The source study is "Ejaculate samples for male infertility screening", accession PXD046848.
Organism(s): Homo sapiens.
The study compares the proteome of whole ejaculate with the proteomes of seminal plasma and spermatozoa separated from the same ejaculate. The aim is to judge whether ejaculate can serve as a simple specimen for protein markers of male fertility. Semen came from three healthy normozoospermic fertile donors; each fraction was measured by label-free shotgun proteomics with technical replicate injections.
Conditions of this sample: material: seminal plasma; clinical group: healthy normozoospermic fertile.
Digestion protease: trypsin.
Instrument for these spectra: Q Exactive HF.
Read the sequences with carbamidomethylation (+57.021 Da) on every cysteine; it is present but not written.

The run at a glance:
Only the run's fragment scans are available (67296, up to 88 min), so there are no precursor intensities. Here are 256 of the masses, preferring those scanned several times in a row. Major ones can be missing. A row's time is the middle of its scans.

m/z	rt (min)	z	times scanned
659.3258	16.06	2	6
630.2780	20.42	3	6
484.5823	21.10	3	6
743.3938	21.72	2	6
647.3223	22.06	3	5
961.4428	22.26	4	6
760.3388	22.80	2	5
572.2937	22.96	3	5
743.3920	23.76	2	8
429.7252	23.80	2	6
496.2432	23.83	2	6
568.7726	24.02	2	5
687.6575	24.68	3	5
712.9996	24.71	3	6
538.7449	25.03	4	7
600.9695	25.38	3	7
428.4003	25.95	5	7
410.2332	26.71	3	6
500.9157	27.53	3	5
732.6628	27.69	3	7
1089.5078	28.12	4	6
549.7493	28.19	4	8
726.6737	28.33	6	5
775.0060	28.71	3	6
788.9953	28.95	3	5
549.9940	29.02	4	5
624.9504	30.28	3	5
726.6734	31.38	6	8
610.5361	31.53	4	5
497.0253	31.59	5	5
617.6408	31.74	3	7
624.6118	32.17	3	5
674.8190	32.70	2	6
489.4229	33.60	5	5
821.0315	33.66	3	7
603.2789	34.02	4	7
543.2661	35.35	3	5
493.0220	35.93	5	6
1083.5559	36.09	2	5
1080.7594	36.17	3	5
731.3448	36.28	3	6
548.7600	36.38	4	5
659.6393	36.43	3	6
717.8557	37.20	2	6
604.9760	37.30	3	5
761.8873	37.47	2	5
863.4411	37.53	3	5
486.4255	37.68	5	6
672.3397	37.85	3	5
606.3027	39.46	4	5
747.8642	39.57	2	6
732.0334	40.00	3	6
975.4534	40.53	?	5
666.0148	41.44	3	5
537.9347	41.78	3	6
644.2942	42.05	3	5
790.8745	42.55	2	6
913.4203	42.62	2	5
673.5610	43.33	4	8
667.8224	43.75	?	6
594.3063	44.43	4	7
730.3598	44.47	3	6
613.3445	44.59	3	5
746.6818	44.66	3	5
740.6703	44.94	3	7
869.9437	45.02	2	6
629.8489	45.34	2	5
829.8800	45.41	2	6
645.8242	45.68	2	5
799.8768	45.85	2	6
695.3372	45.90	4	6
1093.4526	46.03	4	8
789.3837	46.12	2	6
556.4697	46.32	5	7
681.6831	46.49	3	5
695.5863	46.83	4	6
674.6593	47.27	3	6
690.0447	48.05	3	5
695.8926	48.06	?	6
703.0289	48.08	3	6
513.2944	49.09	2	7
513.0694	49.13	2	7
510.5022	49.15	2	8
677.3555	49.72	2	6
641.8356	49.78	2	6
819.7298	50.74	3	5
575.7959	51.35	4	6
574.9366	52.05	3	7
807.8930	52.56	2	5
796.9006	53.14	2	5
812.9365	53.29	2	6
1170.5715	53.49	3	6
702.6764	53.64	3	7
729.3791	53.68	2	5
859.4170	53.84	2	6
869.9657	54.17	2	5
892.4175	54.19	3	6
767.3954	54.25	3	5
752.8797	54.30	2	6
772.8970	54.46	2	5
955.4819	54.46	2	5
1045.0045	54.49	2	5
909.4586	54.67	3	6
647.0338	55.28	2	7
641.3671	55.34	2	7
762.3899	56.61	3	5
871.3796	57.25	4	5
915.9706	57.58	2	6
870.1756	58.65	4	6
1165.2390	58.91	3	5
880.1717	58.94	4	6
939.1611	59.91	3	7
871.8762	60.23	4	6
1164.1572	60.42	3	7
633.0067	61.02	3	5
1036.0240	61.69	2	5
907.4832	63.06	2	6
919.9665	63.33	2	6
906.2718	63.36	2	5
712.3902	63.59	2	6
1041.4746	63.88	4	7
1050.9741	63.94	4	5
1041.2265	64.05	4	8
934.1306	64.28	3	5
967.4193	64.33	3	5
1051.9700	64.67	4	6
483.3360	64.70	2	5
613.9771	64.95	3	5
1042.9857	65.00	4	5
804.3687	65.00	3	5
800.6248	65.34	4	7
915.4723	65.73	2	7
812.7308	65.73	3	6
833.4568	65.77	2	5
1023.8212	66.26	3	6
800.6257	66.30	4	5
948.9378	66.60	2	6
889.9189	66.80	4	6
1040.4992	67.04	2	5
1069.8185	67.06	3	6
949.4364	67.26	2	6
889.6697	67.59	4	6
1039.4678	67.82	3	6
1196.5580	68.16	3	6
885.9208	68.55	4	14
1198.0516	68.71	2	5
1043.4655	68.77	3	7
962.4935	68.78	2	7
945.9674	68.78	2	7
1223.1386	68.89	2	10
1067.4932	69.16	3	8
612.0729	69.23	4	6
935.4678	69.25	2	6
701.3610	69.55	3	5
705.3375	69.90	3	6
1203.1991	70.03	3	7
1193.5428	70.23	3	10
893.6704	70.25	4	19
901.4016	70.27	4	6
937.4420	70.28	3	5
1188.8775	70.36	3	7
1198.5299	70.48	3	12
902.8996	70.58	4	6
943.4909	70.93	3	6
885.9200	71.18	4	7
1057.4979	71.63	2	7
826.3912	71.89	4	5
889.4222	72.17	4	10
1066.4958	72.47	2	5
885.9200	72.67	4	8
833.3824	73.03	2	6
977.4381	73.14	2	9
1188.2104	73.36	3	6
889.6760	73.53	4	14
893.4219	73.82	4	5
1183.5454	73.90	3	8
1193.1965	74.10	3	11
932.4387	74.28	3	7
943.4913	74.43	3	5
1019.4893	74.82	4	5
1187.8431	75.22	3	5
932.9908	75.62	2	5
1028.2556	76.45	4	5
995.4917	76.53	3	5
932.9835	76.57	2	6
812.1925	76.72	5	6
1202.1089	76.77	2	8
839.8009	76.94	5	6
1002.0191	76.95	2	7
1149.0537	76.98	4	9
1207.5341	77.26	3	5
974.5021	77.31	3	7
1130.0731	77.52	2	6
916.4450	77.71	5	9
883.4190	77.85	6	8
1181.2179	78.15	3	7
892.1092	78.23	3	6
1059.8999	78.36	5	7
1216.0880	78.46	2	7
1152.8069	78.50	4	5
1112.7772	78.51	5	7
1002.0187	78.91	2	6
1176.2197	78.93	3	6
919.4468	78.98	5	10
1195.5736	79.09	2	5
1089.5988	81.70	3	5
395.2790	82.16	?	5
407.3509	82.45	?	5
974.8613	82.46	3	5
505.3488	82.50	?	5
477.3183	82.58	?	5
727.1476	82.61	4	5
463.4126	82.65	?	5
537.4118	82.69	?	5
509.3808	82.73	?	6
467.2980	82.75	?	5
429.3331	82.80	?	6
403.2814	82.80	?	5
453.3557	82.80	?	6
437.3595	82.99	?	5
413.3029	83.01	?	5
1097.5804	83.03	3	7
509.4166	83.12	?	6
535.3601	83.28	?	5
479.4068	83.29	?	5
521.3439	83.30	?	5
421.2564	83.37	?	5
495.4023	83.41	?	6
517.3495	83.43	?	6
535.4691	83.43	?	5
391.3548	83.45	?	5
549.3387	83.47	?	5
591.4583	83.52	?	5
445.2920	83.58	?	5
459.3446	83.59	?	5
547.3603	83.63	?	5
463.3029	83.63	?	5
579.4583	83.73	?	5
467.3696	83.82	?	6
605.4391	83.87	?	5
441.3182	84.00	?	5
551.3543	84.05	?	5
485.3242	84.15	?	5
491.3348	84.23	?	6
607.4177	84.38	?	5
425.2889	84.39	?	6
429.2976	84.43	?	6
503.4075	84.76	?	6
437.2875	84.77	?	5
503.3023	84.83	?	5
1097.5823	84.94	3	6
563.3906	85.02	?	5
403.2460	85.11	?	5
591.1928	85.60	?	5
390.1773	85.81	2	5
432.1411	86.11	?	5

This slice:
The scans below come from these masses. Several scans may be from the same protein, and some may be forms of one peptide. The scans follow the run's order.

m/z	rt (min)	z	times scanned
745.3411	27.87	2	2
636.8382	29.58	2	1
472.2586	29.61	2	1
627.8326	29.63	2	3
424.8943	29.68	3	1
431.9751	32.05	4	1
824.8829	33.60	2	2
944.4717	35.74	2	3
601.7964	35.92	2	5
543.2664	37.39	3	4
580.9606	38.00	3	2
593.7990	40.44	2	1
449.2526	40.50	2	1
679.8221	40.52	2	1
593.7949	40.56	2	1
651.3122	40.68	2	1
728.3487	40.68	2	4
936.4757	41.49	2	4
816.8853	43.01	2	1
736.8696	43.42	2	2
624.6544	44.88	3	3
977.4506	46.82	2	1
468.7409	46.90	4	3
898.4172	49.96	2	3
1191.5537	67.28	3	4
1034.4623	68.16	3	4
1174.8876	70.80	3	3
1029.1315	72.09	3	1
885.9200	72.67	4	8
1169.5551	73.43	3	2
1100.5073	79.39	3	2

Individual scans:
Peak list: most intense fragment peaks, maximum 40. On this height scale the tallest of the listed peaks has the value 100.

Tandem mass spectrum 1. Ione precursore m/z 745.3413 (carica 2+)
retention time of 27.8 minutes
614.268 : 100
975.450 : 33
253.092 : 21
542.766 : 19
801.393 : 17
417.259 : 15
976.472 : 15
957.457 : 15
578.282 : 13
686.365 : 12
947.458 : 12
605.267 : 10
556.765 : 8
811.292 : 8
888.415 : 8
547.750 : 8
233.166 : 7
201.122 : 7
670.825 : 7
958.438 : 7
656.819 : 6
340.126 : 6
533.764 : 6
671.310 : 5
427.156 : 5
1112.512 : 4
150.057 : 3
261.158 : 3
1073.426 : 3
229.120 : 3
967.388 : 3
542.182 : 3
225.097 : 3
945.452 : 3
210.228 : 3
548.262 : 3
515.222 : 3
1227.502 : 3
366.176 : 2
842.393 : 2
Explained peaks: y(1) at 150.057, y(4) at 515.222, y(10) at 1073.426, b(2) at 261.158, b(3) at 417.259, b(6) at 686.365, b(7) at 801.393, b(8) at 888.415, b(9) at 975.450, b(10) at 1112.512, b(10)^2+ at 556.765, b(11)^2+ at 614.268, b(12)^2+ at 670.825, b(9)-18 at 957.457, b(9)-17 at 958.438, b(10)-18^2+ at 547.750, b(11)-18^2+ at 605.267, a(2) at 233.166, a(9) at 947.458, internal DL-28 at 201.122, internal SH at 225.097, internal DL at 229.120, internal HD at 253.092, internal SHD at 340.126, internal HDL at 366.176, internal DSSH at 427.156
Candidate peptides:
- FLRPGDDSSHDLM (secure)

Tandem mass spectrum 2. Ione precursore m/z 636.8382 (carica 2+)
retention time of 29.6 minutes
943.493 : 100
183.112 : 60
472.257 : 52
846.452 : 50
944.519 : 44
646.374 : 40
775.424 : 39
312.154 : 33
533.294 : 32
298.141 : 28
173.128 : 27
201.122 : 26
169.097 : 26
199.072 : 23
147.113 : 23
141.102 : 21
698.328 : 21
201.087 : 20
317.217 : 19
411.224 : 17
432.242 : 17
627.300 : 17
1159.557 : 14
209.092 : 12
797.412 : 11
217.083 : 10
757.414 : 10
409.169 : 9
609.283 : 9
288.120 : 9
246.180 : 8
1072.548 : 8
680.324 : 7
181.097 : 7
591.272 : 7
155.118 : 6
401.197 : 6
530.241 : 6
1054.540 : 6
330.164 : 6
Explained peaks: y(1) at 147.113, y(2) at 246.180, y(3) at 317.217, y(4) at 432.242, y(5) at 533.294, y(6) at 646.374, y(7) at 775.424, y(8) at 846.452, y(9)^2+ at 472.257, y(10) at 1072.548, b(2) at 201.122, b(3) at 330.164, b(6) at 627.300, y(7)-18 at 757.414, y(10)-18 at 1054.540, b(2)-18 at 183.112, b(3)-18 at 312.154, b(6)-18 at 609.283, a(2) at 173.128, internal PA-28 at 141.102, internal PA at 169.097, internal SE-18 at 199.072, internal AE at 201.087, internal SE at 217.083, internal TDA at 288.120, internal PAEL at 411.224
Candidate peptides:
- LSEPAELTDAVK (secure)

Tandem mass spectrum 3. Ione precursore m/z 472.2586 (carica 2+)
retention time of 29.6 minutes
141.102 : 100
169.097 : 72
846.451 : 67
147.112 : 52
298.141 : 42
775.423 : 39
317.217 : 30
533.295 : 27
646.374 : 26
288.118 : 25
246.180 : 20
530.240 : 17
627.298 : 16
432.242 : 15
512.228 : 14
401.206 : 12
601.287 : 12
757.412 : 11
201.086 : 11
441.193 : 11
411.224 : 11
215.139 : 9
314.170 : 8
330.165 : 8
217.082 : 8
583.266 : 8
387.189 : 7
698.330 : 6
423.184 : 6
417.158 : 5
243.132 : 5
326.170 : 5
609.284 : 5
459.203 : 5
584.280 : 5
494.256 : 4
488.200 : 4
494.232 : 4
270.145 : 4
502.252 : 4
Relative to scan 2, the neutral mass is about 329.16 Da lighter. The peaks in common include scan 2's y(1), y(2), y(3), y(4), y(5), y(6), y(7) and y(8). Shifted by that mass: scan 2's b(6) to 298.141 (b(3) here).
Explained peaks: y(1) at 147.112, y(2) at 246.180, y(3) at 317.217, y(4) at 432.242, y(5) at 533.295, y(6) at 646.374, y(7) at 775.423, y(8) at 846.451, b(2) at 169.097, b(3) at 298.141, b(4) at 411.224, b(6) at 627.298, b(7) at 698.330, y(7)-18 at 757.412, b(5)-18 at 494.256, b(6)-18 at 609.284, a(2) at 141.102, a(3) at 270.145, internal AE at 201.086, internal LT at 215.139, internal TD at 217.082, internal EL at 243.132, internal TDA at 288.118, internal AEL at 314.170, internal LTD at 330.165, internal TDAV at 387.189, internal ELTD at 459.203
Candidate peptides:
- PAELTDAVK (secure)

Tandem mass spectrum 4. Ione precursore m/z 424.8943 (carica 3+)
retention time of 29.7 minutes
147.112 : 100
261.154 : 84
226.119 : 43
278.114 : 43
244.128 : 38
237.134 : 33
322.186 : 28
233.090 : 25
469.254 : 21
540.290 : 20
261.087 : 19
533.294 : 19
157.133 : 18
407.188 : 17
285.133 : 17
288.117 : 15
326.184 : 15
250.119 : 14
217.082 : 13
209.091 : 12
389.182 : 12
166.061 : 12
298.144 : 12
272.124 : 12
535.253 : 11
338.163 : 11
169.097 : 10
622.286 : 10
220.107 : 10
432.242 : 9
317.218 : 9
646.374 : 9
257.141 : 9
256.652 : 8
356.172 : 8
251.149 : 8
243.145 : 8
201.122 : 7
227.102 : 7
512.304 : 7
The same neutral mass as scan 2, in a different charge state and at about the same time. Shared peaks include scan 2's b(2), y(1), y(3), y(4), y(5) and y(6).
Explained peaks: y(1) at 147.112, y(3) at 317.218, y(4) at 432.242, y(5) at 533.294, y(6) at 646.374, b(2) at 201.122
Candidate peptides:
- LSEPAELTDAVK (secure)

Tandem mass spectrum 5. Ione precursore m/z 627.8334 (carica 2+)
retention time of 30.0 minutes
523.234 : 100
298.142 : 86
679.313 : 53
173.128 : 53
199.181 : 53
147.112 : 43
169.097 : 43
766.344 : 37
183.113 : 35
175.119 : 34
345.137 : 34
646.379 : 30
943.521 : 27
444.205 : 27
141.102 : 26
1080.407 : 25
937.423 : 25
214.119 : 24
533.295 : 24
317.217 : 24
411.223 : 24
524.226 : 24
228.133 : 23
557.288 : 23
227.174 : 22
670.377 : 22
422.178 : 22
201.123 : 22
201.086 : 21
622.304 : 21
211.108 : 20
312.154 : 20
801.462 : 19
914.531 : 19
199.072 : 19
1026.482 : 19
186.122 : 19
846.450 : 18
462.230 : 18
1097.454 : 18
Relative to scan 4, the neutral mass is about 18.01 Da lighter. The peaks in common include scan 4's b(2), y(1), y(3), y(5) and y(6).
Explained peaks: y(1) at 147.112, y(3) at 317.217, y(5) at 533.295, y(6) at 646.379, y(8) at 846.450, y(9) at 943.521, b(2) at 201.123, b(3) at 312.154, b(2)-18 at 183.113, b(5)-18 at 462.230, a(2) at 173.128, internal PAEL at 411.223
Candidate peptides:
- LSE[-18.0106]PAELTDAVK (favoured)
- LS[-18.0106]EPAELTDAVK (outside chance)

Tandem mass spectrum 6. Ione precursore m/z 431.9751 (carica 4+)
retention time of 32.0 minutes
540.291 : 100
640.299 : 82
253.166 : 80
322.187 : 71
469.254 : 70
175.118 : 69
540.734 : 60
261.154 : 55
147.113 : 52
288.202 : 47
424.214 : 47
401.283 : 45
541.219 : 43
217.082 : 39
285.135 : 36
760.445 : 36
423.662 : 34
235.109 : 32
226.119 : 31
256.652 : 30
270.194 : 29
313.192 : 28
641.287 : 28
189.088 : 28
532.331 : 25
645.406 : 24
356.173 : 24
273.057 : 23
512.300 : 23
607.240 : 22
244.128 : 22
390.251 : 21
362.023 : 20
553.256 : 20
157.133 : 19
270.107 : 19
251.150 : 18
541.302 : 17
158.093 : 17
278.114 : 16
Explained peaks: y(1) at 175.118, y(2) at 288.202, y(3) at 401.283, y(4) at 532.331, y(5) at 645.406, y(6) at 760.445, b(2) at 270.194, b(10)^2+ at 540.734, y(1)-17 at 158.093, b(2)-17 at 253.166, internal PGD at 270.107
Candidate peptides:
- LRPGDDSSHDLMLLR (secure)

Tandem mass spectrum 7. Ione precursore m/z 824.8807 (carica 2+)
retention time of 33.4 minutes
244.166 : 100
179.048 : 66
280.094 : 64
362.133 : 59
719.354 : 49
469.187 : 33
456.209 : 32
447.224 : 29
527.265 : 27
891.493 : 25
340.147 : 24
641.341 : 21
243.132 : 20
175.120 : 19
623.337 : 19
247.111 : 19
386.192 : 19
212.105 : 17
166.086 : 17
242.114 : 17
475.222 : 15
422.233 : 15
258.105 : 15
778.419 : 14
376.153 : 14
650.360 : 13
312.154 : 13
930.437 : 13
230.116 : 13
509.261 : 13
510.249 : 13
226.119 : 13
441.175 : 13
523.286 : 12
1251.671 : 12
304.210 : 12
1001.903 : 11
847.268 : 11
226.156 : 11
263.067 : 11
Explained peaks: y(1) at 179.048, y(2) at 280.094, b(2) at 247.111, b(3) at 362.133, b(4) at 475.222, b(8) at 930.437, a(4) at 447.224, internal M[+15.9949]DL at 376.153, internal PTQE at 456.209
Candidate peptides:
- VM[+15.9949]DLPTQEPALGTTC (probable)

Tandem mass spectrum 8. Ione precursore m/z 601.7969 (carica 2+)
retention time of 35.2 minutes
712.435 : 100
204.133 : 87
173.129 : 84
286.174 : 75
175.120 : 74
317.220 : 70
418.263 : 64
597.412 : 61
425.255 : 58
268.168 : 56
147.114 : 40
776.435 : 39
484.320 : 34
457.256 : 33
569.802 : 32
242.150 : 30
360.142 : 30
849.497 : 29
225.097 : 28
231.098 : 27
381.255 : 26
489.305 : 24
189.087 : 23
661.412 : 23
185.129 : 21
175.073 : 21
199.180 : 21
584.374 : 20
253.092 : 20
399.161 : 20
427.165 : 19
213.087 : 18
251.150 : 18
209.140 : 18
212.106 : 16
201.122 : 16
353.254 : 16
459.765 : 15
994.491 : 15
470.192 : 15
Explained peaks: y(1) at 175.120, y(5) at 661.412, y(6) at 776.435, y(7)^2+ at 457.256, b(4) at 427.165, y(5)-64 at 597.412, y(7)-64 at 849.497, y(7)-64^2+ at 425.255, a(2) at 175.073, p-64^2+ at 569.802
Candidate peptides:
- DSSHDLM[+15.9949]LLR (favoured)

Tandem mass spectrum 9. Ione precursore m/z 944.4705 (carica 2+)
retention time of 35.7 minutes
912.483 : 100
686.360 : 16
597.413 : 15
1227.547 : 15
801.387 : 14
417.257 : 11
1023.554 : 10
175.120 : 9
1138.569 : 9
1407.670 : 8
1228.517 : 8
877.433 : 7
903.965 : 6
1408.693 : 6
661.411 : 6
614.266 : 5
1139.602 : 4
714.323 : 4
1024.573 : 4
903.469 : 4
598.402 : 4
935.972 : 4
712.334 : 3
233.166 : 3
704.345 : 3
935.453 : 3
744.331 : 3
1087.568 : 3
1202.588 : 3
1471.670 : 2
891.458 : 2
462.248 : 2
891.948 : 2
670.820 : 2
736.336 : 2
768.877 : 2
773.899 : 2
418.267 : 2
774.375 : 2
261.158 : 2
Against scan 1, this peptide measures about 398.26 Da heavier. Shared peaks include that scan's b(2), b(3), b(6), b(7), b(11)^2+ and b(12)^2+. Shifted by that mass: scan 1's y(10) to 1471.670 (y(13) here).
Explained peaks: y(1) at 175.120, y(5) at 661.411, y(9) at 1087.568, y(10) at 1202.588, y(13) at 1471.670, y(13)^2+ at 736.336, b(2) at 261.158, b(3) at 417.257, b(6) at 686.360, b(7) at 801.387, b(11) at 1227.547, b(11)^2+ at 614.266, b(12)^2+ at 670.820, b(13)^2+ at 744.331, y(9)-64 at 1023.554, y(13)-64^2+ at 704.345, a(2) at 233.166, p-18^2+ at 935.453, p-17^2+ at 935.972
Candidate peptides:
- FLRPGDDSSHDLM[+15.9949]LLR (secure)

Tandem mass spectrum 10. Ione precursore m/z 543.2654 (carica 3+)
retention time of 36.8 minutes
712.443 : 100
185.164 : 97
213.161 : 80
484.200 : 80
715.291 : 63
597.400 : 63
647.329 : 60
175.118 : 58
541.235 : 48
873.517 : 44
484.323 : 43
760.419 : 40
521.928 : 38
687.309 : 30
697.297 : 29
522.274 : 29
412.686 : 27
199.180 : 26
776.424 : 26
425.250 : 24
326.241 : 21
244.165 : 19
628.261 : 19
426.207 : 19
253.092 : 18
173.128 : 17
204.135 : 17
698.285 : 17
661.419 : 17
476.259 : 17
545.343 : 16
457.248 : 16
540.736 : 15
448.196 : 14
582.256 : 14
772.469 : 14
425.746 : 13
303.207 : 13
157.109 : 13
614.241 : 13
Compared with scan 9, this peptide measures about 260.15 Da lighter. The peaks in common include that scan's y(1) and y(5). Shifted by that mass, divided by the ion's charge: that scan's b(6) to 426.207 (b(4) here), b(7) to 541.235 (b(5) here), b(11)^2+ to 484.200 (b(9)^2+ here), b(12)^2+ to 540.736 (b(10)^2+ here).
Explained peaks: y(1) at 175.118, y(5) at 661.419, y(6) at 776.424, y(7)^2+ at 457.248, b(4) at 426.207, b(5) at 541.235, b(6) at 628.261, b(7) at 715.291, b(9)^2+ at 484.200, b(10)^2+ at 540.736, y(1)-18 at 157.109, y(4)-64 at 484.323, y(7)-64^2+ at 425.250, b(7)-18 at 697.297, b(7)-17 at 698.285, p-64^3+ at 521.928
Candidate peptides:
- RPGDDSSHDLM[+15.9949]LLR (secure)

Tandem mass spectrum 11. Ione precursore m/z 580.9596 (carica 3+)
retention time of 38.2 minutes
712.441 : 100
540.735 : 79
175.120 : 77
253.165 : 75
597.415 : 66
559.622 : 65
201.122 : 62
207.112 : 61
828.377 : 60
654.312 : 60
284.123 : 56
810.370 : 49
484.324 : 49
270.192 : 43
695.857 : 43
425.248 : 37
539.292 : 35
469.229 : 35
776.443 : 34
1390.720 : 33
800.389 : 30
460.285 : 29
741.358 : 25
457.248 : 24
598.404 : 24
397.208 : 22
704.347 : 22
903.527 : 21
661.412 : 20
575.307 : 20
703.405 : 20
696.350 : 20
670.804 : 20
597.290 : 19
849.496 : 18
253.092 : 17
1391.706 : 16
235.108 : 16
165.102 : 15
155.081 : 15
Compared with scan 6, this peptide measures about 15.99 Da heavier. Recurring here: that scan's b(2), b(10)^2+ and y(1). Shifted by that mass: scan 6's y(6) to 776.443.
Explained peaks: y(1) at 175.120, y(5) at 661.412, y(6) at 776.443, y(7)^2+ at 457.248, b(2) at 270.192, b(5) at 539.292, b(6) at 654.312, b(7) at 741.358, b(8) at 828.377, b(10)^2+ at 540.735, b(11)^2+ at 597.290, b(12)^2+ at 670.804, y(4)-64 at 484.324, y(6)-64 at 712.441, y(7)-64 at 849.496, y(7)-64^2+ at 425.248, b(2)-17 at 253.165, b(8)-18 at 810.370, a(8) at 800.389, internal PG at 155.081, internal HD at 253.092
Candidate peptides:
- LRPGDDSSHDLM[+15.9949]LLR (secure)

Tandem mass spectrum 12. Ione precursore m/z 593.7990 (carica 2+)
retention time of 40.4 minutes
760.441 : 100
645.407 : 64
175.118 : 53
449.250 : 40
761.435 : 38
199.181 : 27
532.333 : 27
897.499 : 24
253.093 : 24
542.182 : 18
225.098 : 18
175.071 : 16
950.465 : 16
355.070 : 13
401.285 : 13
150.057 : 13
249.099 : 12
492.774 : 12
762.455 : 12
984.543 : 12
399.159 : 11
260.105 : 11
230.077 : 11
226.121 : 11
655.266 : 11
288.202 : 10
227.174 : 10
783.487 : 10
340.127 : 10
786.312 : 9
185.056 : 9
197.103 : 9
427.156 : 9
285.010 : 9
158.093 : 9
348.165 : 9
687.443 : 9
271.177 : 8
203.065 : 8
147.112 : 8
Compared with scan 6, this peptide measures about 538.29 Da lighter. Recurring here: scan 6's y(1), y(2), y(3), y(4), y(5) and y(6).
Explained peaks: y(1) at 175.118, y(2) at 288.202, y(3) at 401.285, y(4) at 532.333, y(5) at 645.407, y(6) at 760.441, y(7) at 897.499, y(7)^2+ at 449.250, y(8) at 984.543, y(8)^2+ at 492.774, b(2) at 203.065, b(4) at 427.156, b(5) at 542.182, b(6) at 655.266, b(7) at 786.312, y(1)-17 at 158.093, y(2)-17 at 271.177, b(2)-18 at 185.056, a(2) at 175.071, a(4) at 399.159, internal SH-28 at 197.103, internal LL-28 at 199.181, internal SH at 225.098, internal LL at 227.174, internal HD at 253.093, internal SHD at 340.127
Candidate peptides:
- DSSHDLMLLR (secure)

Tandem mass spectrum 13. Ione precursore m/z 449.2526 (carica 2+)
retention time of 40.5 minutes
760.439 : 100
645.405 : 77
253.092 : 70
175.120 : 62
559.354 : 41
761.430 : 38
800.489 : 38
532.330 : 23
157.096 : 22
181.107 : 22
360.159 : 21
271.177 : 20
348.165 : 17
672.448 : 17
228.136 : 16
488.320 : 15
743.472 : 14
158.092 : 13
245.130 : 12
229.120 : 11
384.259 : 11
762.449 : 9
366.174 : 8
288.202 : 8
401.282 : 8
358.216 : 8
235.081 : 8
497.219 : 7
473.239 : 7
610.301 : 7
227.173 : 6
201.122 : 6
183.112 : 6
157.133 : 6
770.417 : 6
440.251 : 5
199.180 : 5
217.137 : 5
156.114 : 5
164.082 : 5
Against scan 12, this peptide measures about 289.09 Da lighter. The peaks in common include that scan's y(1), y(2), y(3), y(4), y(5) and y(6). Moved by the same mass: scan 12's b(5) to 253.092 (b(2) here), b(6) to 366.174 (b(3) here), b(7) to 497.219 (b(4) here).
Explained peaks: y(1) at 175.120, y(2) at 288.202, y(3) at 401.282, y(4) at 532.330, y(5) at 645.405, y(6) at 760.439, b(2) at 253.092, b(3) at 366.174, b(4) at 497.219, b(5) at 610.301, y(1)-17 at 158.092, y(2)-17 at 271.177, y(3)-17 at 384.259, b(2)-18 at 235.081, b(3)-18 at 348.165, p-18^2+ at 440.251, internal LL-28 at 199.180, internal LM-28 at 217.137, internal LL at 227.173, internal LM at 245.130, internal LML at 358.216, internal DLM at 360.159, internal DLML at 473.239
Candidate peptides:
- HDLMLLR (secure)

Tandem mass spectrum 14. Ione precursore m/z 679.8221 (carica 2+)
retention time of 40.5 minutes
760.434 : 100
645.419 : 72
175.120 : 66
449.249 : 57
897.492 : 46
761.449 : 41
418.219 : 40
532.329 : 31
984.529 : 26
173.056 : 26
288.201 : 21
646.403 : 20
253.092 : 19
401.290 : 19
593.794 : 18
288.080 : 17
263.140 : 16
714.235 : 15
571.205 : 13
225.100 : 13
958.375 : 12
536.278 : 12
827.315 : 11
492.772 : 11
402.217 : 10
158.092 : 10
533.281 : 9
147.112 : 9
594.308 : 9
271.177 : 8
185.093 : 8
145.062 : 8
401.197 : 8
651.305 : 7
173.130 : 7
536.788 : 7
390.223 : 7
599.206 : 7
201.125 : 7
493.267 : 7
Relative to scan 12, the neutral mass is about 172.05 Da heavier. The peaks in common include that scan's y(3), y(4), y(5), y(6), y(7), y(7)^2+, y(8) and y(8)^2+. Moved by the same mass: scan 12's b(4) to 599.206 (b(6) here), b(5) to 714.235 (b(7) here), b(6) to 827.315 (b(8) here), b(7) to 958.375 (b(9) here).
Explained peaks: y(1) at 175.120, y(2) at 288.201, y(3) at 401.290, y(4) at 532.329, y(5) at 645.419, y(6) at 760.434, y(7) at 897.492, y(7)^2+ at 449.249, y(8) at 984.529, y(8)^2+ at 492.772, y(9)^2+ at 536.278, y(10)^2+ at 593.794, y(11)^2+ at 651.305, b(2) at 173.056, b(3) at 288.080, b(6) at 599.206, b(7) at 714.235, b(8) at 827.315, b(9) at 958.375, y(1)-17 at 158.092, y(2)-17 at 271.177, a(2) at 145.062, internal SH at 225.100, internal HD at 253.092
Candidate peptides:
- GDDSSHDLMLLR (secure)

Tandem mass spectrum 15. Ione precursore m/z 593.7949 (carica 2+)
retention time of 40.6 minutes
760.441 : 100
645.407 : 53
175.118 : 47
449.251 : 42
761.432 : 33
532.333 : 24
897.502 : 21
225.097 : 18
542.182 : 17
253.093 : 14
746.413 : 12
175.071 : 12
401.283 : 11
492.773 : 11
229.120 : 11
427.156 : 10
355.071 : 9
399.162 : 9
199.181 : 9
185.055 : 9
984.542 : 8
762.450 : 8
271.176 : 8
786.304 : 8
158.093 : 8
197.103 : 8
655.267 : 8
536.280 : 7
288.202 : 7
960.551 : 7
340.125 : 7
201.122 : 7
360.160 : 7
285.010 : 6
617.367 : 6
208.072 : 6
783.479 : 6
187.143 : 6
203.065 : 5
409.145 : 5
Same precursor as scan 12 and at about the same time. The peaks in common include that scan's y(3), y(4), y(5), y(6), y(7), y(7)^2+, y(8) and y(8)^2+.
Explained peaks: y(1) at 175.118, y(2) at 288.202, y(3) at 401.283, y(4) at 532.333, y(5) at 645.407, y(6) at 760.441, y(7) at 897.502, y(7)^2+ at 449.251, y(8) at 984.542, y(8)^2+ at 492.773, y(9)^2+ at 536.280, b(2) at 203.065, b(4) at 427.156, b(5) at 542.182, b(6) at 655.267, b(7) at 786.304, y(1)-17 at 158.093, y(2)-17 at 271.176, b(2)-18 at 185.055, b(4)-18 at 409.145, a(2) at 175.071, a(4) at 399.162, internal SH-28 at 197.103, internal DL-28 at 201.122, internal SH at 225.097, internal DL at 229.120, internal HD at 253.093, internal SHD at 340.125, internal DLM at 360.160
Candidate peptides:
- DSSHDLMLLR (secure)

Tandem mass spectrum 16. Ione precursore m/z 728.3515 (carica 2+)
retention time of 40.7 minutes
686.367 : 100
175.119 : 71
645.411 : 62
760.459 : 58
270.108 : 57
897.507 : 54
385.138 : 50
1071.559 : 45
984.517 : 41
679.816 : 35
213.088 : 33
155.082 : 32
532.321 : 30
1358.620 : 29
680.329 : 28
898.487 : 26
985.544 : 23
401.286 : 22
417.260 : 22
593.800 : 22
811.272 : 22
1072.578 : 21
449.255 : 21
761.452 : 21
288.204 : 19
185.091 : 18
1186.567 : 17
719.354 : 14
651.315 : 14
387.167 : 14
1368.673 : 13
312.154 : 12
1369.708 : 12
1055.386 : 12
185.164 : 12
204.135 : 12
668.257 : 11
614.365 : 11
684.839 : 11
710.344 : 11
Compared with scan 14, the neutral mass is about 97.06 Da heavier. Shared peaks include scan 14's y(3), y(4), y(5), y(7), y(7)^2+, y(8), y(10)^2+ and y(11)^2+. Moved by the same mass: that scan's b(2) to 270.108 (b(3) here), b(3) to 385.138 (b(4) here).
Explained peaks: y(1) at 175.119, y(2) at 288.204, y(3) at 401.286, y(4) at 532.321, y(5) at 645.411, y(7) at 897.507, y(7)^2+ at 449.255, y(8) at 984.517, y(9) at 1071.559, y(10) at 1186.567, y(10)^2+ at 593.800, y(11)^2+ at 651.315, y(12) at 1358.620, y(12)^2+ at 679.816, b(2) at 155.082, b(3) at 270.108, b(4) at 385.138, b(8) at 811.272, p-18^2+ at 719.354
Candidate peptides:
- PGDDSSHDLMLLR (secure)

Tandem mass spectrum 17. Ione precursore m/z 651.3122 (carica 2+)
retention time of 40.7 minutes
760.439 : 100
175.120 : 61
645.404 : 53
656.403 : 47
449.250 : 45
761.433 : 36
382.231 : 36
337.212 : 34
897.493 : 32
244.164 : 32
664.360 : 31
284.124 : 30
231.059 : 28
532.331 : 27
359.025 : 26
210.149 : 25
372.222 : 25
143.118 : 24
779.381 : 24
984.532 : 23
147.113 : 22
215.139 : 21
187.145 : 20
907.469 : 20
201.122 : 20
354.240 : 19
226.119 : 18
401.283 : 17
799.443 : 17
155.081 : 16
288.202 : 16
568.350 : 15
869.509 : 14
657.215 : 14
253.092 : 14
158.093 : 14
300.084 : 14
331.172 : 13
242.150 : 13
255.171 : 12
Relative to scan 14, the neutral mass is about 57.02 Da lighter. Shared peaks include scan 14's y(2), y(3), y(4), y(5), y(6), y(7), y(7)^2+ and y(8). Shifted by that mass: that scan's b(3) to 231.059 (b(2) here), b(7) to 657.215 (b(6) here).
Explained peaks: y(1) at 175.120, y(2) at 288.202, y(3) at 401.283, y(4) at 532.331, y(5) at 645.404, y(6) at 760.439, y(7) at 897.493, y(7)^2+ at 449.250, y(8) at 984.532, b(2) at 231.059, b(6) at 657.215, y(1)-17 at 158.093, b(3)-18 at 300.084, internal HD at 253.092
Candidate peptides:
- DDSSHDLMLLR (secure)

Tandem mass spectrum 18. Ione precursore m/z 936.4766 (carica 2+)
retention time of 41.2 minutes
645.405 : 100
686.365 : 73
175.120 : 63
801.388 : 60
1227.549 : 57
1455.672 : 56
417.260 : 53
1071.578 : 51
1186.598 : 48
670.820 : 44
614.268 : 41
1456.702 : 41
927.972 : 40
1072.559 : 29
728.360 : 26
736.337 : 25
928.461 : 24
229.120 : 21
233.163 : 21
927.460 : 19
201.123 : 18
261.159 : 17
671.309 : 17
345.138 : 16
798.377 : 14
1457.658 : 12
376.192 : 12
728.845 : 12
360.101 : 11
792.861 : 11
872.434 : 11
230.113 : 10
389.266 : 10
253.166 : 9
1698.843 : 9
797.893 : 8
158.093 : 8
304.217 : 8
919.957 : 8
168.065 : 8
Compared with scan 9, the neutral mass is about 15.99 Da lighter. Recurring here: scan 9's b(2), b(3), b(6), b(7), b(11), b(11)^2+, b(12)^2+ and y(1). Moved by the same mass, divided by the ion's charge: scan 9's b(13)^2+ to 736.337, y(9) to 1071.578, y(10) to 1186.598, y(13) to 1455.672, y(13)^2+ to 728.360.
Explained peaks: y(1) at 175.120, y(5) at 645.405, y(9) at 1071.578, y(10) at 1186.598, y(13) at 1455.672, y(13)^2+ at 728.360, b(2) at 261.159, b(3) at 417.260, b(6) at 686.365, b(7) at 801.388, b(11) at 1227.549, b(11)^2+ at 614.268, b(12)^2+ at 670.820, b(13)^2+ at 736.337, y(1)-17 at 158.093, y(12)-17^2+ at 671.309, y(14)-17^2+ at 797.893, a(2) at 233.163, a(3) at 389.266, p-18^2+ at 927.460, p-17^2+ at 927.972, internal DL-28 at 201.123, internal DL at 229.120
Candidate peptides:
- FLRPGDDSSHDLMLLR (secure)

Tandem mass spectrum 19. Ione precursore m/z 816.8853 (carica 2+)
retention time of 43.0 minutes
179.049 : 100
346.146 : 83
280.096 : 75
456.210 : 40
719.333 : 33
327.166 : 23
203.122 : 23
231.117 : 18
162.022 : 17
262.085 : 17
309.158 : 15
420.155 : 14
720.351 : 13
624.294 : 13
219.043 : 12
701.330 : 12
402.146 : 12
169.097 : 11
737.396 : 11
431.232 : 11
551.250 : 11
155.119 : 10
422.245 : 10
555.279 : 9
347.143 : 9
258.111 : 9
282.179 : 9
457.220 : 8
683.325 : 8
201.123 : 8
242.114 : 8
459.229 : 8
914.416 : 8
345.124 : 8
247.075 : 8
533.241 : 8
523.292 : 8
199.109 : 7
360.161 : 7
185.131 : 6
Compared with scan 7, this peptide measures about 15.99 Da lighter. Recurring here: scan 7's y(1) and y(2). Shifted by that mass: that scan's b(2) to 231.117, b(3) to 346.146, b(4) to 459.229.
Explained peaks: y(1) at 179.049, y(2) at 280.096, y(5) at 551.250, y(7) at 719.333, b(2) at 231.117, b(3) at 346.146, b(4) at 459.229, b(8) at 914.416, y(2)-18 at 262.085, y(4)-18 at 420.155, y(5)-18 at 533.241, y(7)-18 at 701.330, a(2) at 203.122, a(4) at 431.232, internal PA at 169.097, internal AL at 185.131, internal PT at 199.109, internal MD at 247.075, internal QE at 258.111, internal PAL at 282.179, internal PTQ-18 at 309.158, internal PTQ at 327.166, internal MDL at 360.161, internal PTQE at 456.210
Candidate peptides:
- VMDLPTQEPALGTTC (secure)

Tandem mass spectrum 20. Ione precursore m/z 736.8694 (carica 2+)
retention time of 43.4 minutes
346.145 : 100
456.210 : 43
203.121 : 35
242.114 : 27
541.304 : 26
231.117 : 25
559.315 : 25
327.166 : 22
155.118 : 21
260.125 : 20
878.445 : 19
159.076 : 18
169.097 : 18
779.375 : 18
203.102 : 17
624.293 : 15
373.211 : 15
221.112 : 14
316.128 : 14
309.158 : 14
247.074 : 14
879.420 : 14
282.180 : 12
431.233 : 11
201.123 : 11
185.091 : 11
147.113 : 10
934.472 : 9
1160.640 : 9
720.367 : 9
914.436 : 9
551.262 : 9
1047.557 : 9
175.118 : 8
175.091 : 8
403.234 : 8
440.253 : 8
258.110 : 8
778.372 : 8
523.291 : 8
Relative to scan 19, this peptide measures about 160.03 Da lighter. Recurring here: that scan's b(2), b(3) and b(8). Shifted by that mass: that scan's y(7) to 559.315 (y(6) here).
Explained peaks: y(2) at 221.112, y(6) at 559.315, b(2) at 231.117, b(3) at 346.145, b(8) at 914.436, y(2)-18 at 203.102, y(3)-18 at 260.125, y(4)-18 at 373.211, y(6)-18 at 541.304, a(2) at 203.121, internal GT at 159.076, internal PA at 169.097, internal MD at 247.074, internal QE at 258.110, internal PTQ-18 at 309.158, internal PTQ at 327.166, internal LPTQ at 440.253, internal PTQE at 456.210
Candidate peptides:
- VMDLPTQEPALGTT (favoured)

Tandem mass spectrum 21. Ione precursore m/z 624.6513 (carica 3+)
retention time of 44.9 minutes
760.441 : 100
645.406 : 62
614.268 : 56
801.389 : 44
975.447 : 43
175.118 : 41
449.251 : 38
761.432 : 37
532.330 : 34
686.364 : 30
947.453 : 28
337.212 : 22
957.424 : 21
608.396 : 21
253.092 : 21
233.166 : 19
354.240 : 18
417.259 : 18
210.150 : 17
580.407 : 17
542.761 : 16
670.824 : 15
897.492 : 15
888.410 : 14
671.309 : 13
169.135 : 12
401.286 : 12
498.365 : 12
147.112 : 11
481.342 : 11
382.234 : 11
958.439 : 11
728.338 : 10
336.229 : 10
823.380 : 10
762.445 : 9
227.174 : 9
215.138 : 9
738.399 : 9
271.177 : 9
Same neutral mass as scan 18, in a different charge state, but 4 min later. Recurring here: that scan's b(3), b(6), b(7), b(11)^2+, b(12)^2+, y(1) and y(5).
Explained peaks: y(1) at 175.118, y(3) at 401.286, y(4) at 532.330, y(5) at 645.406, y(6) at 760.441, y(7) at 897.492, y(7)^2+ at 449.251, y(13)^2+ at 728.338, b(3) at 417.259, b(6) at 686.364, b(7) at 801.389, b(8) at 888.410, b(9) at 975.447, b(11)^2+ at 614.268, b(12)^2+ at 670.824, y(2)-17 at 271.177, y(12)-17^2+ at 671.309, b(9)-18 at 957.424, b(9)-17 at 958.439, a(2) at 233.166, a(9) at 947.453, internal LL at 227.174, internal HD at 253.092
Candidate peptides:
- FLRPGDDSSHDLMLLR (secure)

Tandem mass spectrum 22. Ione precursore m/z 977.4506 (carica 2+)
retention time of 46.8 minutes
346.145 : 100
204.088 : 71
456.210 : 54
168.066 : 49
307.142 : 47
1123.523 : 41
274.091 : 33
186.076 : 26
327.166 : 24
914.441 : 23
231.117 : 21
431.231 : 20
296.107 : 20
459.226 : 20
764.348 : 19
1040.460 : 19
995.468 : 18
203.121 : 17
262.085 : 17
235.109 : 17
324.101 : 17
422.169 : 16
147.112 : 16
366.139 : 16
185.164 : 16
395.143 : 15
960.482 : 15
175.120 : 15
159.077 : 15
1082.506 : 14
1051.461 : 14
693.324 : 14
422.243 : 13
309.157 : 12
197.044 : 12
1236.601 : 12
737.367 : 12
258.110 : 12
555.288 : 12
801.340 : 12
Against scan 19, this peptide measures about 321.13 Da heavier. The peaks in common include that scan's b(2), b(3) and b(4). Moved by the same mass: that scan's y(7) to 1040.460 (y(10) here).
Explained peaks: y(10) at 1040.460, b(2) at 231.117, b(3) at 346.145, b(4) at 459.226, b(8) at 914.441, b(10) at 1082.506, y(2)-18 at 159.077, a(2) at 203.121, a(4) at 431.231, internal PTQ-18 at 309.157, internal PTQ at 327.166, internal PTQE at 456.210
Candidate peptides:
- VMDLPTQEPALGTTCYAS (favoured)

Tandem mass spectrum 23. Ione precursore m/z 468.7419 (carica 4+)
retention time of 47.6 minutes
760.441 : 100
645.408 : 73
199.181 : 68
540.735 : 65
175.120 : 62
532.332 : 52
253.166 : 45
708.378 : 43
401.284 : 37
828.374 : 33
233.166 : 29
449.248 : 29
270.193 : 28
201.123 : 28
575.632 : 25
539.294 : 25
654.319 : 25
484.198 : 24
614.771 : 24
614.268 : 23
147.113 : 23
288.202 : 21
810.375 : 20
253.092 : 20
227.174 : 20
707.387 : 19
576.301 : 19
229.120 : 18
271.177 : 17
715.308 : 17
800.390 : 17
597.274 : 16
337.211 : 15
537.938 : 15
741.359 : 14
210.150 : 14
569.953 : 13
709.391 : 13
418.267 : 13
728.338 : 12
Same neutral mass as scan 18, in a different charge state, but 6 min later. The peaks in common include that scan's b(11)^2+, y(1) and y(5).
Explained peaks: y(1) at 175.120, y(2) at 288.202, y(3) at 401.284, y(4) at 532.332, y(5) at 645.408, y(6) at 760.441, y(7)^2+ at 449.248, y(13)^2+ at 728.338, y(14)^3+ at 537.938, y(15)^3+ at 575.632, b(11)^2+ at 614.268, y(2)-18 at 270.193, y(2)-17 at 271.177, a(2) at 233.166, internal LL-28 at 199.181, internal DL-28 at 201.123, internal LL at 227.174, internal DL at 229.120, internal HD at 253.092, b(11)^2+ iso1 at 614.771
Candidate peptides:
- FLRPGDDSSHDLMLLR (secure)

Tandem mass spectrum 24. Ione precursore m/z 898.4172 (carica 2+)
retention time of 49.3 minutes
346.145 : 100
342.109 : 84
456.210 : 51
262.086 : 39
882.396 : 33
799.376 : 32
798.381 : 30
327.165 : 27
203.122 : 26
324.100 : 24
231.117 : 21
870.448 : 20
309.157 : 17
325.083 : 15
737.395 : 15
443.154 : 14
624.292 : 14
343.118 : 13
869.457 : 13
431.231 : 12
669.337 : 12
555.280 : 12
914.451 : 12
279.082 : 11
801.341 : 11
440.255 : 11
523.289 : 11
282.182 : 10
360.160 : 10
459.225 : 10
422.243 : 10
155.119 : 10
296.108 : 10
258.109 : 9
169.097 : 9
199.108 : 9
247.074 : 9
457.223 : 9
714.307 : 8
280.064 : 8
Against scan 19, the neutral mass is about 163.06 Da heavier. The peaks in common include scan 19's b(2), b(3) and b(4). Shifted by that mass: that scan's y(1) to 342.109 (y(2) here), y(2) to 443.154 (y(3) here), y(5) to 714.307 (y(6) here), y(7) to 882.396 (y(8) here).
Explained peaks: y(2) at 342.109, y(3) at 443.154, y(6) at 714.307, y(8) at 882.396, b(2) at 231.117, b(3) at 346.145, b(4) at 459.225, y(2)-18 at 324.100, a(2) at 203.122, a(4) at 431.231, internal PTQ at 327.165, internal PTQEPA at 624.292
Candidate peptides:
- VMDLPTQEPALGTTCY (probable)

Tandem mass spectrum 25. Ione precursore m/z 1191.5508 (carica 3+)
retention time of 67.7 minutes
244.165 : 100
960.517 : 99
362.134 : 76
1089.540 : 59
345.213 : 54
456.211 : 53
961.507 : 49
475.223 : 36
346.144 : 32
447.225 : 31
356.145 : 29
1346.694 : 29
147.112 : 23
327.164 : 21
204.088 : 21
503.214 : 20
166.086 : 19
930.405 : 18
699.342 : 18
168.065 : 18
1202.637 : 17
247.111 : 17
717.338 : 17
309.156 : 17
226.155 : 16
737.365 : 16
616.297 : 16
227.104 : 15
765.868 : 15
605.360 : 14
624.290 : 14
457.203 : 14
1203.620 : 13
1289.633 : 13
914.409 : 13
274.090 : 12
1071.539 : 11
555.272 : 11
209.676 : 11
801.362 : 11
Explained peaks: y(1) at 147.112, y(2) at 244.165, y(3) at 345.213, y(5) at 605.360, y(8) at 960.517, y(9) at 1089.540, y(10) at 1202.637, y(12) at 1346.694, b(2) at 247.111, b(3) at 362.134, b(4) at 475.223, b(8) at 930.405, y(2)-18 at 226.155, y(9)-18 at 1071.539, b(4)-18 at 457.203, a(4) at 447.225, internal EP at 227.104, internal PTQ-18 at 309.156, internal PTQ at 327.164, internal EPE at 356.145, internal PTQE at 456.211, internal PEEF at 503.214, internal PEEFL at 616.297
Candidate peptides:
- VM[+15.9949]DLPTQEPALGTTCYASGW[+31.9898]GSIEPEEFLTPK (outside chance)

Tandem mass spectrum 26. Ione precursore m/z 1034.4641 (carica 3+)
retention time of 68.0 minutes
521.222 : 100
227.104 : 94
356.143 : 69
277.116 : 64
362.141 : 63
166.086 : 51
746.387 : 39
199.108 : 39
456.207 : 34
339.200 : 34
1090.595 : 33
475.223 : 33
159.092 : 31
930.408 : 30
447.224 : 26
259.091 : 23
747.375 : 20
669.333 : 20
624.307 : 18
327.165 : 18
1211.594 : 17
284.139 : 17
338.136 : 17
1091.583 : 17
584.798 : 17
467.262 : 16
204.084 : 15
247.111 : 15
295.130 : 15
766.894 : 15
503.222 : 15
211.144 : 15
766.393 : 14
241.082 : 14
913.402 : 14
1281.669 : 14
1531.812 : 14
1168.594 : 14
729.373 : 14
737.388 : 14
Compared with scan 7, this peptide measures about 1452.62 Da heavier. Shared peaks include that scan's b(2), b(3) and b(4).
Explained peaks: y(1) at 166.086, y(2) at 295.130, y(4) at 521.222, b(2) at 247.111, b(3) at 362.141, b(4) at 475.223, b(8) at 930.408, b(11) at 1211.594, y(2)-18 at 277.116, y(4)-18 at 503.222, b(8)-17 at 913.402, a(4) at 447.224, internal PTQ at 327.165, internal EPE-18 at 338.136, internal PALG at 339.200, internal EPE at 356.143, internal PTQE at 456.207, Imm-W at 159.092
Candidate peptides:
- VM[+15.9949]DLPTQEPALGTTCYASGWGSIEPEEF (probable)

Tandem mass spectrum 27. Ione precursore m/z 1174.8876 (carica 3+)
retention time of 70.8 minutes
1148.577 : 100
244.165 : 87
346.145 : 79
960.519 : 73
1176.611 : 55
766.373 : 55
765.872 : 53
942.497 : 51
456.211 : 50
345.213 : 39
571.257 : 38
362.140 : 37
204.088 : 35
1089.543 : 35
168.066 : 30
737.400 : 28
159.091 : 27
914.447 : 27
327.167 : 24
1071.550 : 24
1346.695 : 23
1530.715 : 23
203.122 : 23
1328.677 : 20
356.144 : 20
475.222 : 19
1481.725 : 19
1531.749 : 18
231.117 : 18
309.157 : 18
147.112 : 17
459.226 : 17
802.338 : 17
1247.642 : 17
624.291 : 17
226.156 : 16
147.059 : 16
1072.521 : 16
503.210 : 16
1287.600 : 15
Explained peaks: y(1) at 147.112, y(2) at 244.165, y(3) at 345.213, y(8) at 960.519, y(9) at 1089.543, y(12) at 1328.677, y(13)^2+ at 765.872, b(2) at 231.117, b(3) at 346.145, b(4) at 459.226, b(8) at 914.447, y(2)-18 at 226.156, y(8)-18 at 942.497, y(9)-18 at 1071.550, y(9)-17 at 1072.521, a(2) at 203.122, internal PTQ-18 at 309.157, internal PTQ at 327.167, internal EPE at 356.144, internal PTQE at 456.211, internal PEEF at 503.210, Imm-W at 159.091, y(13)^2+ iso1 at 766.373
Candidate peptides:
- VMDLPTQEPALGTTCYASGW[+15.9949]GS[-18.0106]IEPEEFLTPK (outside chance)
- VM[+15.9949]DLPT[-18.0106]QEPALGTTCYASGWGSIEPEEFLTPK (outside chance)
- VM[+15.9949]DLPTQEPALGT[-18.0106]TCYASGWGSIEPEEFLTPK (outside chance)
- VM[+15.9949]DLPTQEPALGTT[-18.0106]CYASGWGSIEPEEFLTPK (outside chance)

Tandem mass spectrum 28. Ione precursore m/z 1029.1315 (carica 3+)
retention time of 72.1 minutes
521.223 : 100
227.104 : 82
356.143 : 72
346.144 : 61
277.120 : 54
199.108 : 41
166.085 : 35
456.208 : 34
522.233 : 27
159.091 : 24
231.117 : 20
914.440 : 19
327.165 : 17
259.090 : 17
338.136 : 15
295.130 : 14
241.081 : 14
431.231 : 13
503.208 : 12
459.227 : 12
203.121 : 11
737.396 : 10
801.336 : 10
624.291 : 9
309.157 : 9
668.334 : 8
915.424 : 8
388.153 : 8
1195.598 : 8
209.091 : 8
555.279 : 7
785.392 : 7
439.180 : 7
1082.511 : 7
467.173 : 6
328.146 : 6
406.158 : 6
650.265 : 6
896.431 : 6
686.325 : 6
Compared with scan 26, the neutral mass is about 16.00 Da lighter. The peaks in common include scan 26's y(1), y(2) and y(4). Moved by the same mass: scan 26's b(2) to 231.117, b(3) to 346.144, b(4) to 459.227, b(11) to 1195.598.
Explained peaks: y(1) at 166.085, y(2) at 295.130, y(4) at 521.223, y(5) at 650.265, b(2) at 231.117, b(3) at 346.144, b(4) at 459.227, b(7) at 785.392, b(8) at 914.440, b(10) at 1082.511, b(11) at 1195.598, y(2)-18 at 277.120, y(3)-18 at 406.158, y(4)-18 at 503.208, b(8)-18 at 896.431, a(2) at 203.121, a(4) at 431.231, internal PT at 199.108, internal EP-18 at 209.091, internal EP at 227.104, internal EE-18 at 241.081, internal EE at 259.090, internal PTQ-18 at 309.157, internal PTQ at 327.165, internal EPE-18 at 338.136, internal EPE at 356.143, internal PTQE at 456.208, Imm-W at 159.091
Candidate peptides:
- VMDLPTQEPALGTTCYASGWGSIEPEEF (probable)

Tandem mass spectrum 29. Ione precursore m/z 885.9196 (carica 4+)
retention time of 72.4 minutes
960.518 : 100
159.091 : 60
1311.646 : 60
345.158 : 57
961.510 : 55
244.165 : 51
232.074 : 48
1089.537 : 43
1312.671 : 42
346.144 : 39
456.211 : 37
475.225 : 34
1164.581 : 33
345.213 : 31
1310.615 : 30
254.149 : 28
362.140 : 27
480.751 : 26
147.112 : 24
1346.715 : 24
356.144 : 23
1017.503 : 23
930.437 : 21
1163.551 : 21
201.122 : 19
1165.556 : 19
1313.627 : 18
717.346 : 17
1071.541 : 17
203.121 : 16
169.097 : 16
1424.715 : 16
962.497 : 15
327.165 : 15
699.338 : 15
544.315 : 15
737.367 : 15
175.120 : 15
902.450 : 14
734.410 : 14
Relative to scan 26, this peptide measures about 439.28 Da heavier. The peaks in common include that scan's b(3) and b(4). Moved by the same mass: scan 26's y(2) to 734.410 (y(6) here), y(4) to 960.518 (y(8) here).
Explained peaks: y(1) at 147.112, y(2) at 244.165, y(3) at 345.213, y(6) at 734.410, y(8) at 960.518, y(8)^2+ at 480.751, y(9) at 1089.537, y(21)^2+ at 1165.556, b(3) at 362.140, b(4) at 475.225, b(8) at 930.437, y(9)-18 at 1071.541, internal PTQ at 327.165, internal EPE at 356.144, internal PTQE at 456.211, internal PEEFLT at 717.346, Imm-W at 159.091
Candidate peptides:
- VM[+15.9949]DLPTQEPALGTTCYASGWGSIEPEEFLTPK (probable)

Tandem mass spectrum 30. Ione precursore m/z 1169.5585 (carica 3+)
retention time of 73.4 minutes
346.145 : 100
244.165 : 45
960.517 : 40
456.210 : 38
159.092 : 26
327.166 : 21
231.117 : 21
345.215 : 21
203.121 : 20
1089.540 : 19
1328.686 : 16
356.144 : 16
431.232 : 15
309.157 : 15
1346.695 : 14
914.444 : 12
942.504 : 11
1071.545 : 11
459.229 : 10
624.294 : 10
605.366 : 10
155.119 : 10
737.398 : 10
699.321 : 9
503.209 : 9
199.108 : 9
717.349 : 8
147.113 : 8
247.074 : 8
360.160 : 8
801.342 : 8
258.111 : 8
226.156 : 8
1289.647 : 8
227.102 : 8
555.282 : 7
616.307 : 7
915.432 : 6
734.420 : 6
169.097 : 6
Explained peaks: no ion series assigned
Candidate peptides: unknown

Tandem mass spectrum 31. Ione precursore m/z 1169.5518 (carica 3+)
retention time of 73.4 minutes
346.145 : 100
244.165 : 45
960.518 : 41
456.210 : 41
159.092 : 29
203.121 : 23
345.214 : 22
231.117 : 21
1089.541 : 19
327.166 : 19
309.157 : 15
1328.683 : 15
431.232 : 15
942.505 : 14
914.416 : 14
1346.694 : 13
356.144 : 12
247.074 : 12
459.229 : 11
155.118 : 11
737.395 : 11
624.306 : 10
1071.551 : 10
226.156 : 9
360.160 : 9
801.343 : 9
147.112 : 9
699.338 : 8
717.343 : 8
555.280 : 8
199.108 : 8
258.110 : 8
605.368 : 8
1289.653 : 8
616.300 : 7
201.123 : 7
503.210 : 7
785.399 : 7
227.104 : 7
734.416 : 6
Explained peaks: no ion series assigned
Candidate peptides: none found

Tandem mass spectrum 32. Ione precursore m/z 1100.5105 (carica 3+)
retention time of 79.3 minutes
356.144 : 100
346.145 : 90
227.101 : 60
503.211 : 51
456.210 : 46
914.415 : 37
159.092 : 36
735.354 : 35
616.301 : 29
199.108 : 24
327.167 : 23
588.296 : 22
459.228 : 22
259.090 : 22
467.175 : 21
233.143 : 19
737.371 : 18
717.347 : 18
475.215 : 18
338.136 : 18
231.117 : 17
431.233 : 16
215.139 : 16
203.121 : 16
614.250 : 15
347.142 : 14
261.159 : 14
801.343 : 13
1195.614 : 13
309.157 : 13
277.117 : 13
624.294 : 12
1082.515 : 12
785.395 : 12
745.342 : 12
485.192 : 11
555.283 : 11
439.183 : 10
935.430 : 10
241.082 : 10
Relative to scan 28, this peptide measures about 214.14 Da heavier. Shared peaks include scan 28's b(2), b(3), b(4), b(7), b(10) and b(11). Shifted by that mass: that scan's y(4) to 735.354 (y(6) here).
Explained peaks: y(6) at 735.354, b(2) at 231.117, b(3) at 346.145, b(4) at 459.228, b(7) at 785.395, b(8) at 914.415, b(10) at 1082.515, b(11) at 1195.614, y(2)-18 at 215.139, y(6)-18 at 717.347, a(2) at 203.121, a(4) at 431.233, internal PTQ-18 at 309.157, internal PTQ at 327.167, internal EPE-18 at 338.136, internal EPE at 356.144, internal PTQE at 456.210, internal EPEE at 485.192, internal PEEFL at 616.301, Imm-W at 159.092
Candidate peptides:
- VMDLPTQEPALGTTCYASGWGSIEPEEFLT (probable)

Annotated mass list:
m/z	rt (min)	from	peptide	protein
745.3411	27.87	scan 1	FLRPGDDSSHDLM	KLK3
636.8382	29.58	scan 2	LSEPAELTDAVK	KLK3
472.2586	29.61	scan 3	PAELTDAVK	KLK3
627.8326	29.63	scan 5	LSE[-18.0106]PAELTDAVK (site uncertain)	KLK3
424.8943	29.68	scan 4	LSEPAELTDAVK	KLK3
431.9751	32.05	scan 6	LRPGDDSSHDLMLLR	KLK3
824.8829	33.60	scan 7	VM[+15.9949]DLPTQEPALGTTC	KLK3
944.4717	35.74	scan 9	FLRPGDDSSHDLM[+15.9949]LLR	KLK3
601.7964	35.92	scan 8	DSSHDLM[+15.9949]LLR (uncertain)	KLK3 (or a close relative), if the peptide is right
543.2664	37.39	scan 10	RPGDDSSHDLM[+15.9949]LLR	KLK3
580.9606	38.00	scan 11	LRPGDDSSHDLM[+15.9949]LLR	KLK3
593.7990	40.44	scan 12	DSSHDLMLLR	KLK3 (or a close relative)
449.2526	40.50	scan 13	HDLMLLR	KLK3 (or a close relative)
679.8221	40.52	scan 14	GDDSSHDLMLLR	KLK3
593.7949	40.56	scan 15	DSSHDLMLLR	KLK3 (or a close relative)
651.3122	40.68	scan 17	DDSSHDLMLLR	KLK3
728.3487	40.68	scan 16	PGDDSSHDLMLLR	KLK3
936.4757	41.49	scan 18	FLRPGDDSSHDLMLLR	KLK3
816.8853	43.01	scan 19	VMDLPTQEPALGTTC	KLK3
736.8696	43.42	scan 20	VMDLPTQEPALGTT (uncertain)	KLK3, if the peptide is right
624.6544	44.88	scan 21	FLRPGDDSSHDLMLLR	KLK3
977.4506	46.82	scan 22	VMDLPTQEPALGTTCYAS (uncertain)	KLK3, if the peptide is right
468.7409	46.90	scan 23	FLRPGDDSSHDLMLLR	KLK3
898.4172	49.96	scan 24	VMDLPTQEPALGTTCY	KLK3
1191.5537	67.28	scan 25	VM[+15.9949]DLPTQEPALGTTCYASGW[+31.9898]GSIEPEEFLTPK (only a guess)	KLK3, if the peptide is right
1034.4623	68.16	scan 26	VM[+15.9949]DLPTQEPALGTTCYASGWGSIEPEEF	KLK3
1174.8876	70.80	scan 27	VMDLPTQEPALGTTCYASGW[+15.9949]GS[-18.0106]IEPEEFLTPK (only a guess)	KLK3, if the peptide is right
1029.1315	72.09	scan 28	VMDLPTQEPALGTTCYASGWGSIEPEEF	KLK3
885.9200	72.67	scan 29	VM[+15.9949]DLPTQEPALGTTCYASGWGSIEPEEFLTPK	KLK3
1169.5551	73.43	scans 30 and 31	unassigned	-
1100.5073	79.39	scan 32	VMDLPTQEPALGTTCYASGWGSIEPEEFLT	KLK3

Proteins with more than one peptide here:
- Scans 1, 2, 3, 4, 5, 6, 7, 9, 10, 11, 12, 13, 14, 15, 16, 17, 18, 19, 21, 23, 24, 26, 28, 29 and 32: 16 peptides of Prostate-specific antigen (KLK3, P07288). These scans cover residues 110-169 of its 261 residues. 2 of the peptides could also come from a close relative. Scans 8, 20, 22, 25 and 27 may belong here too.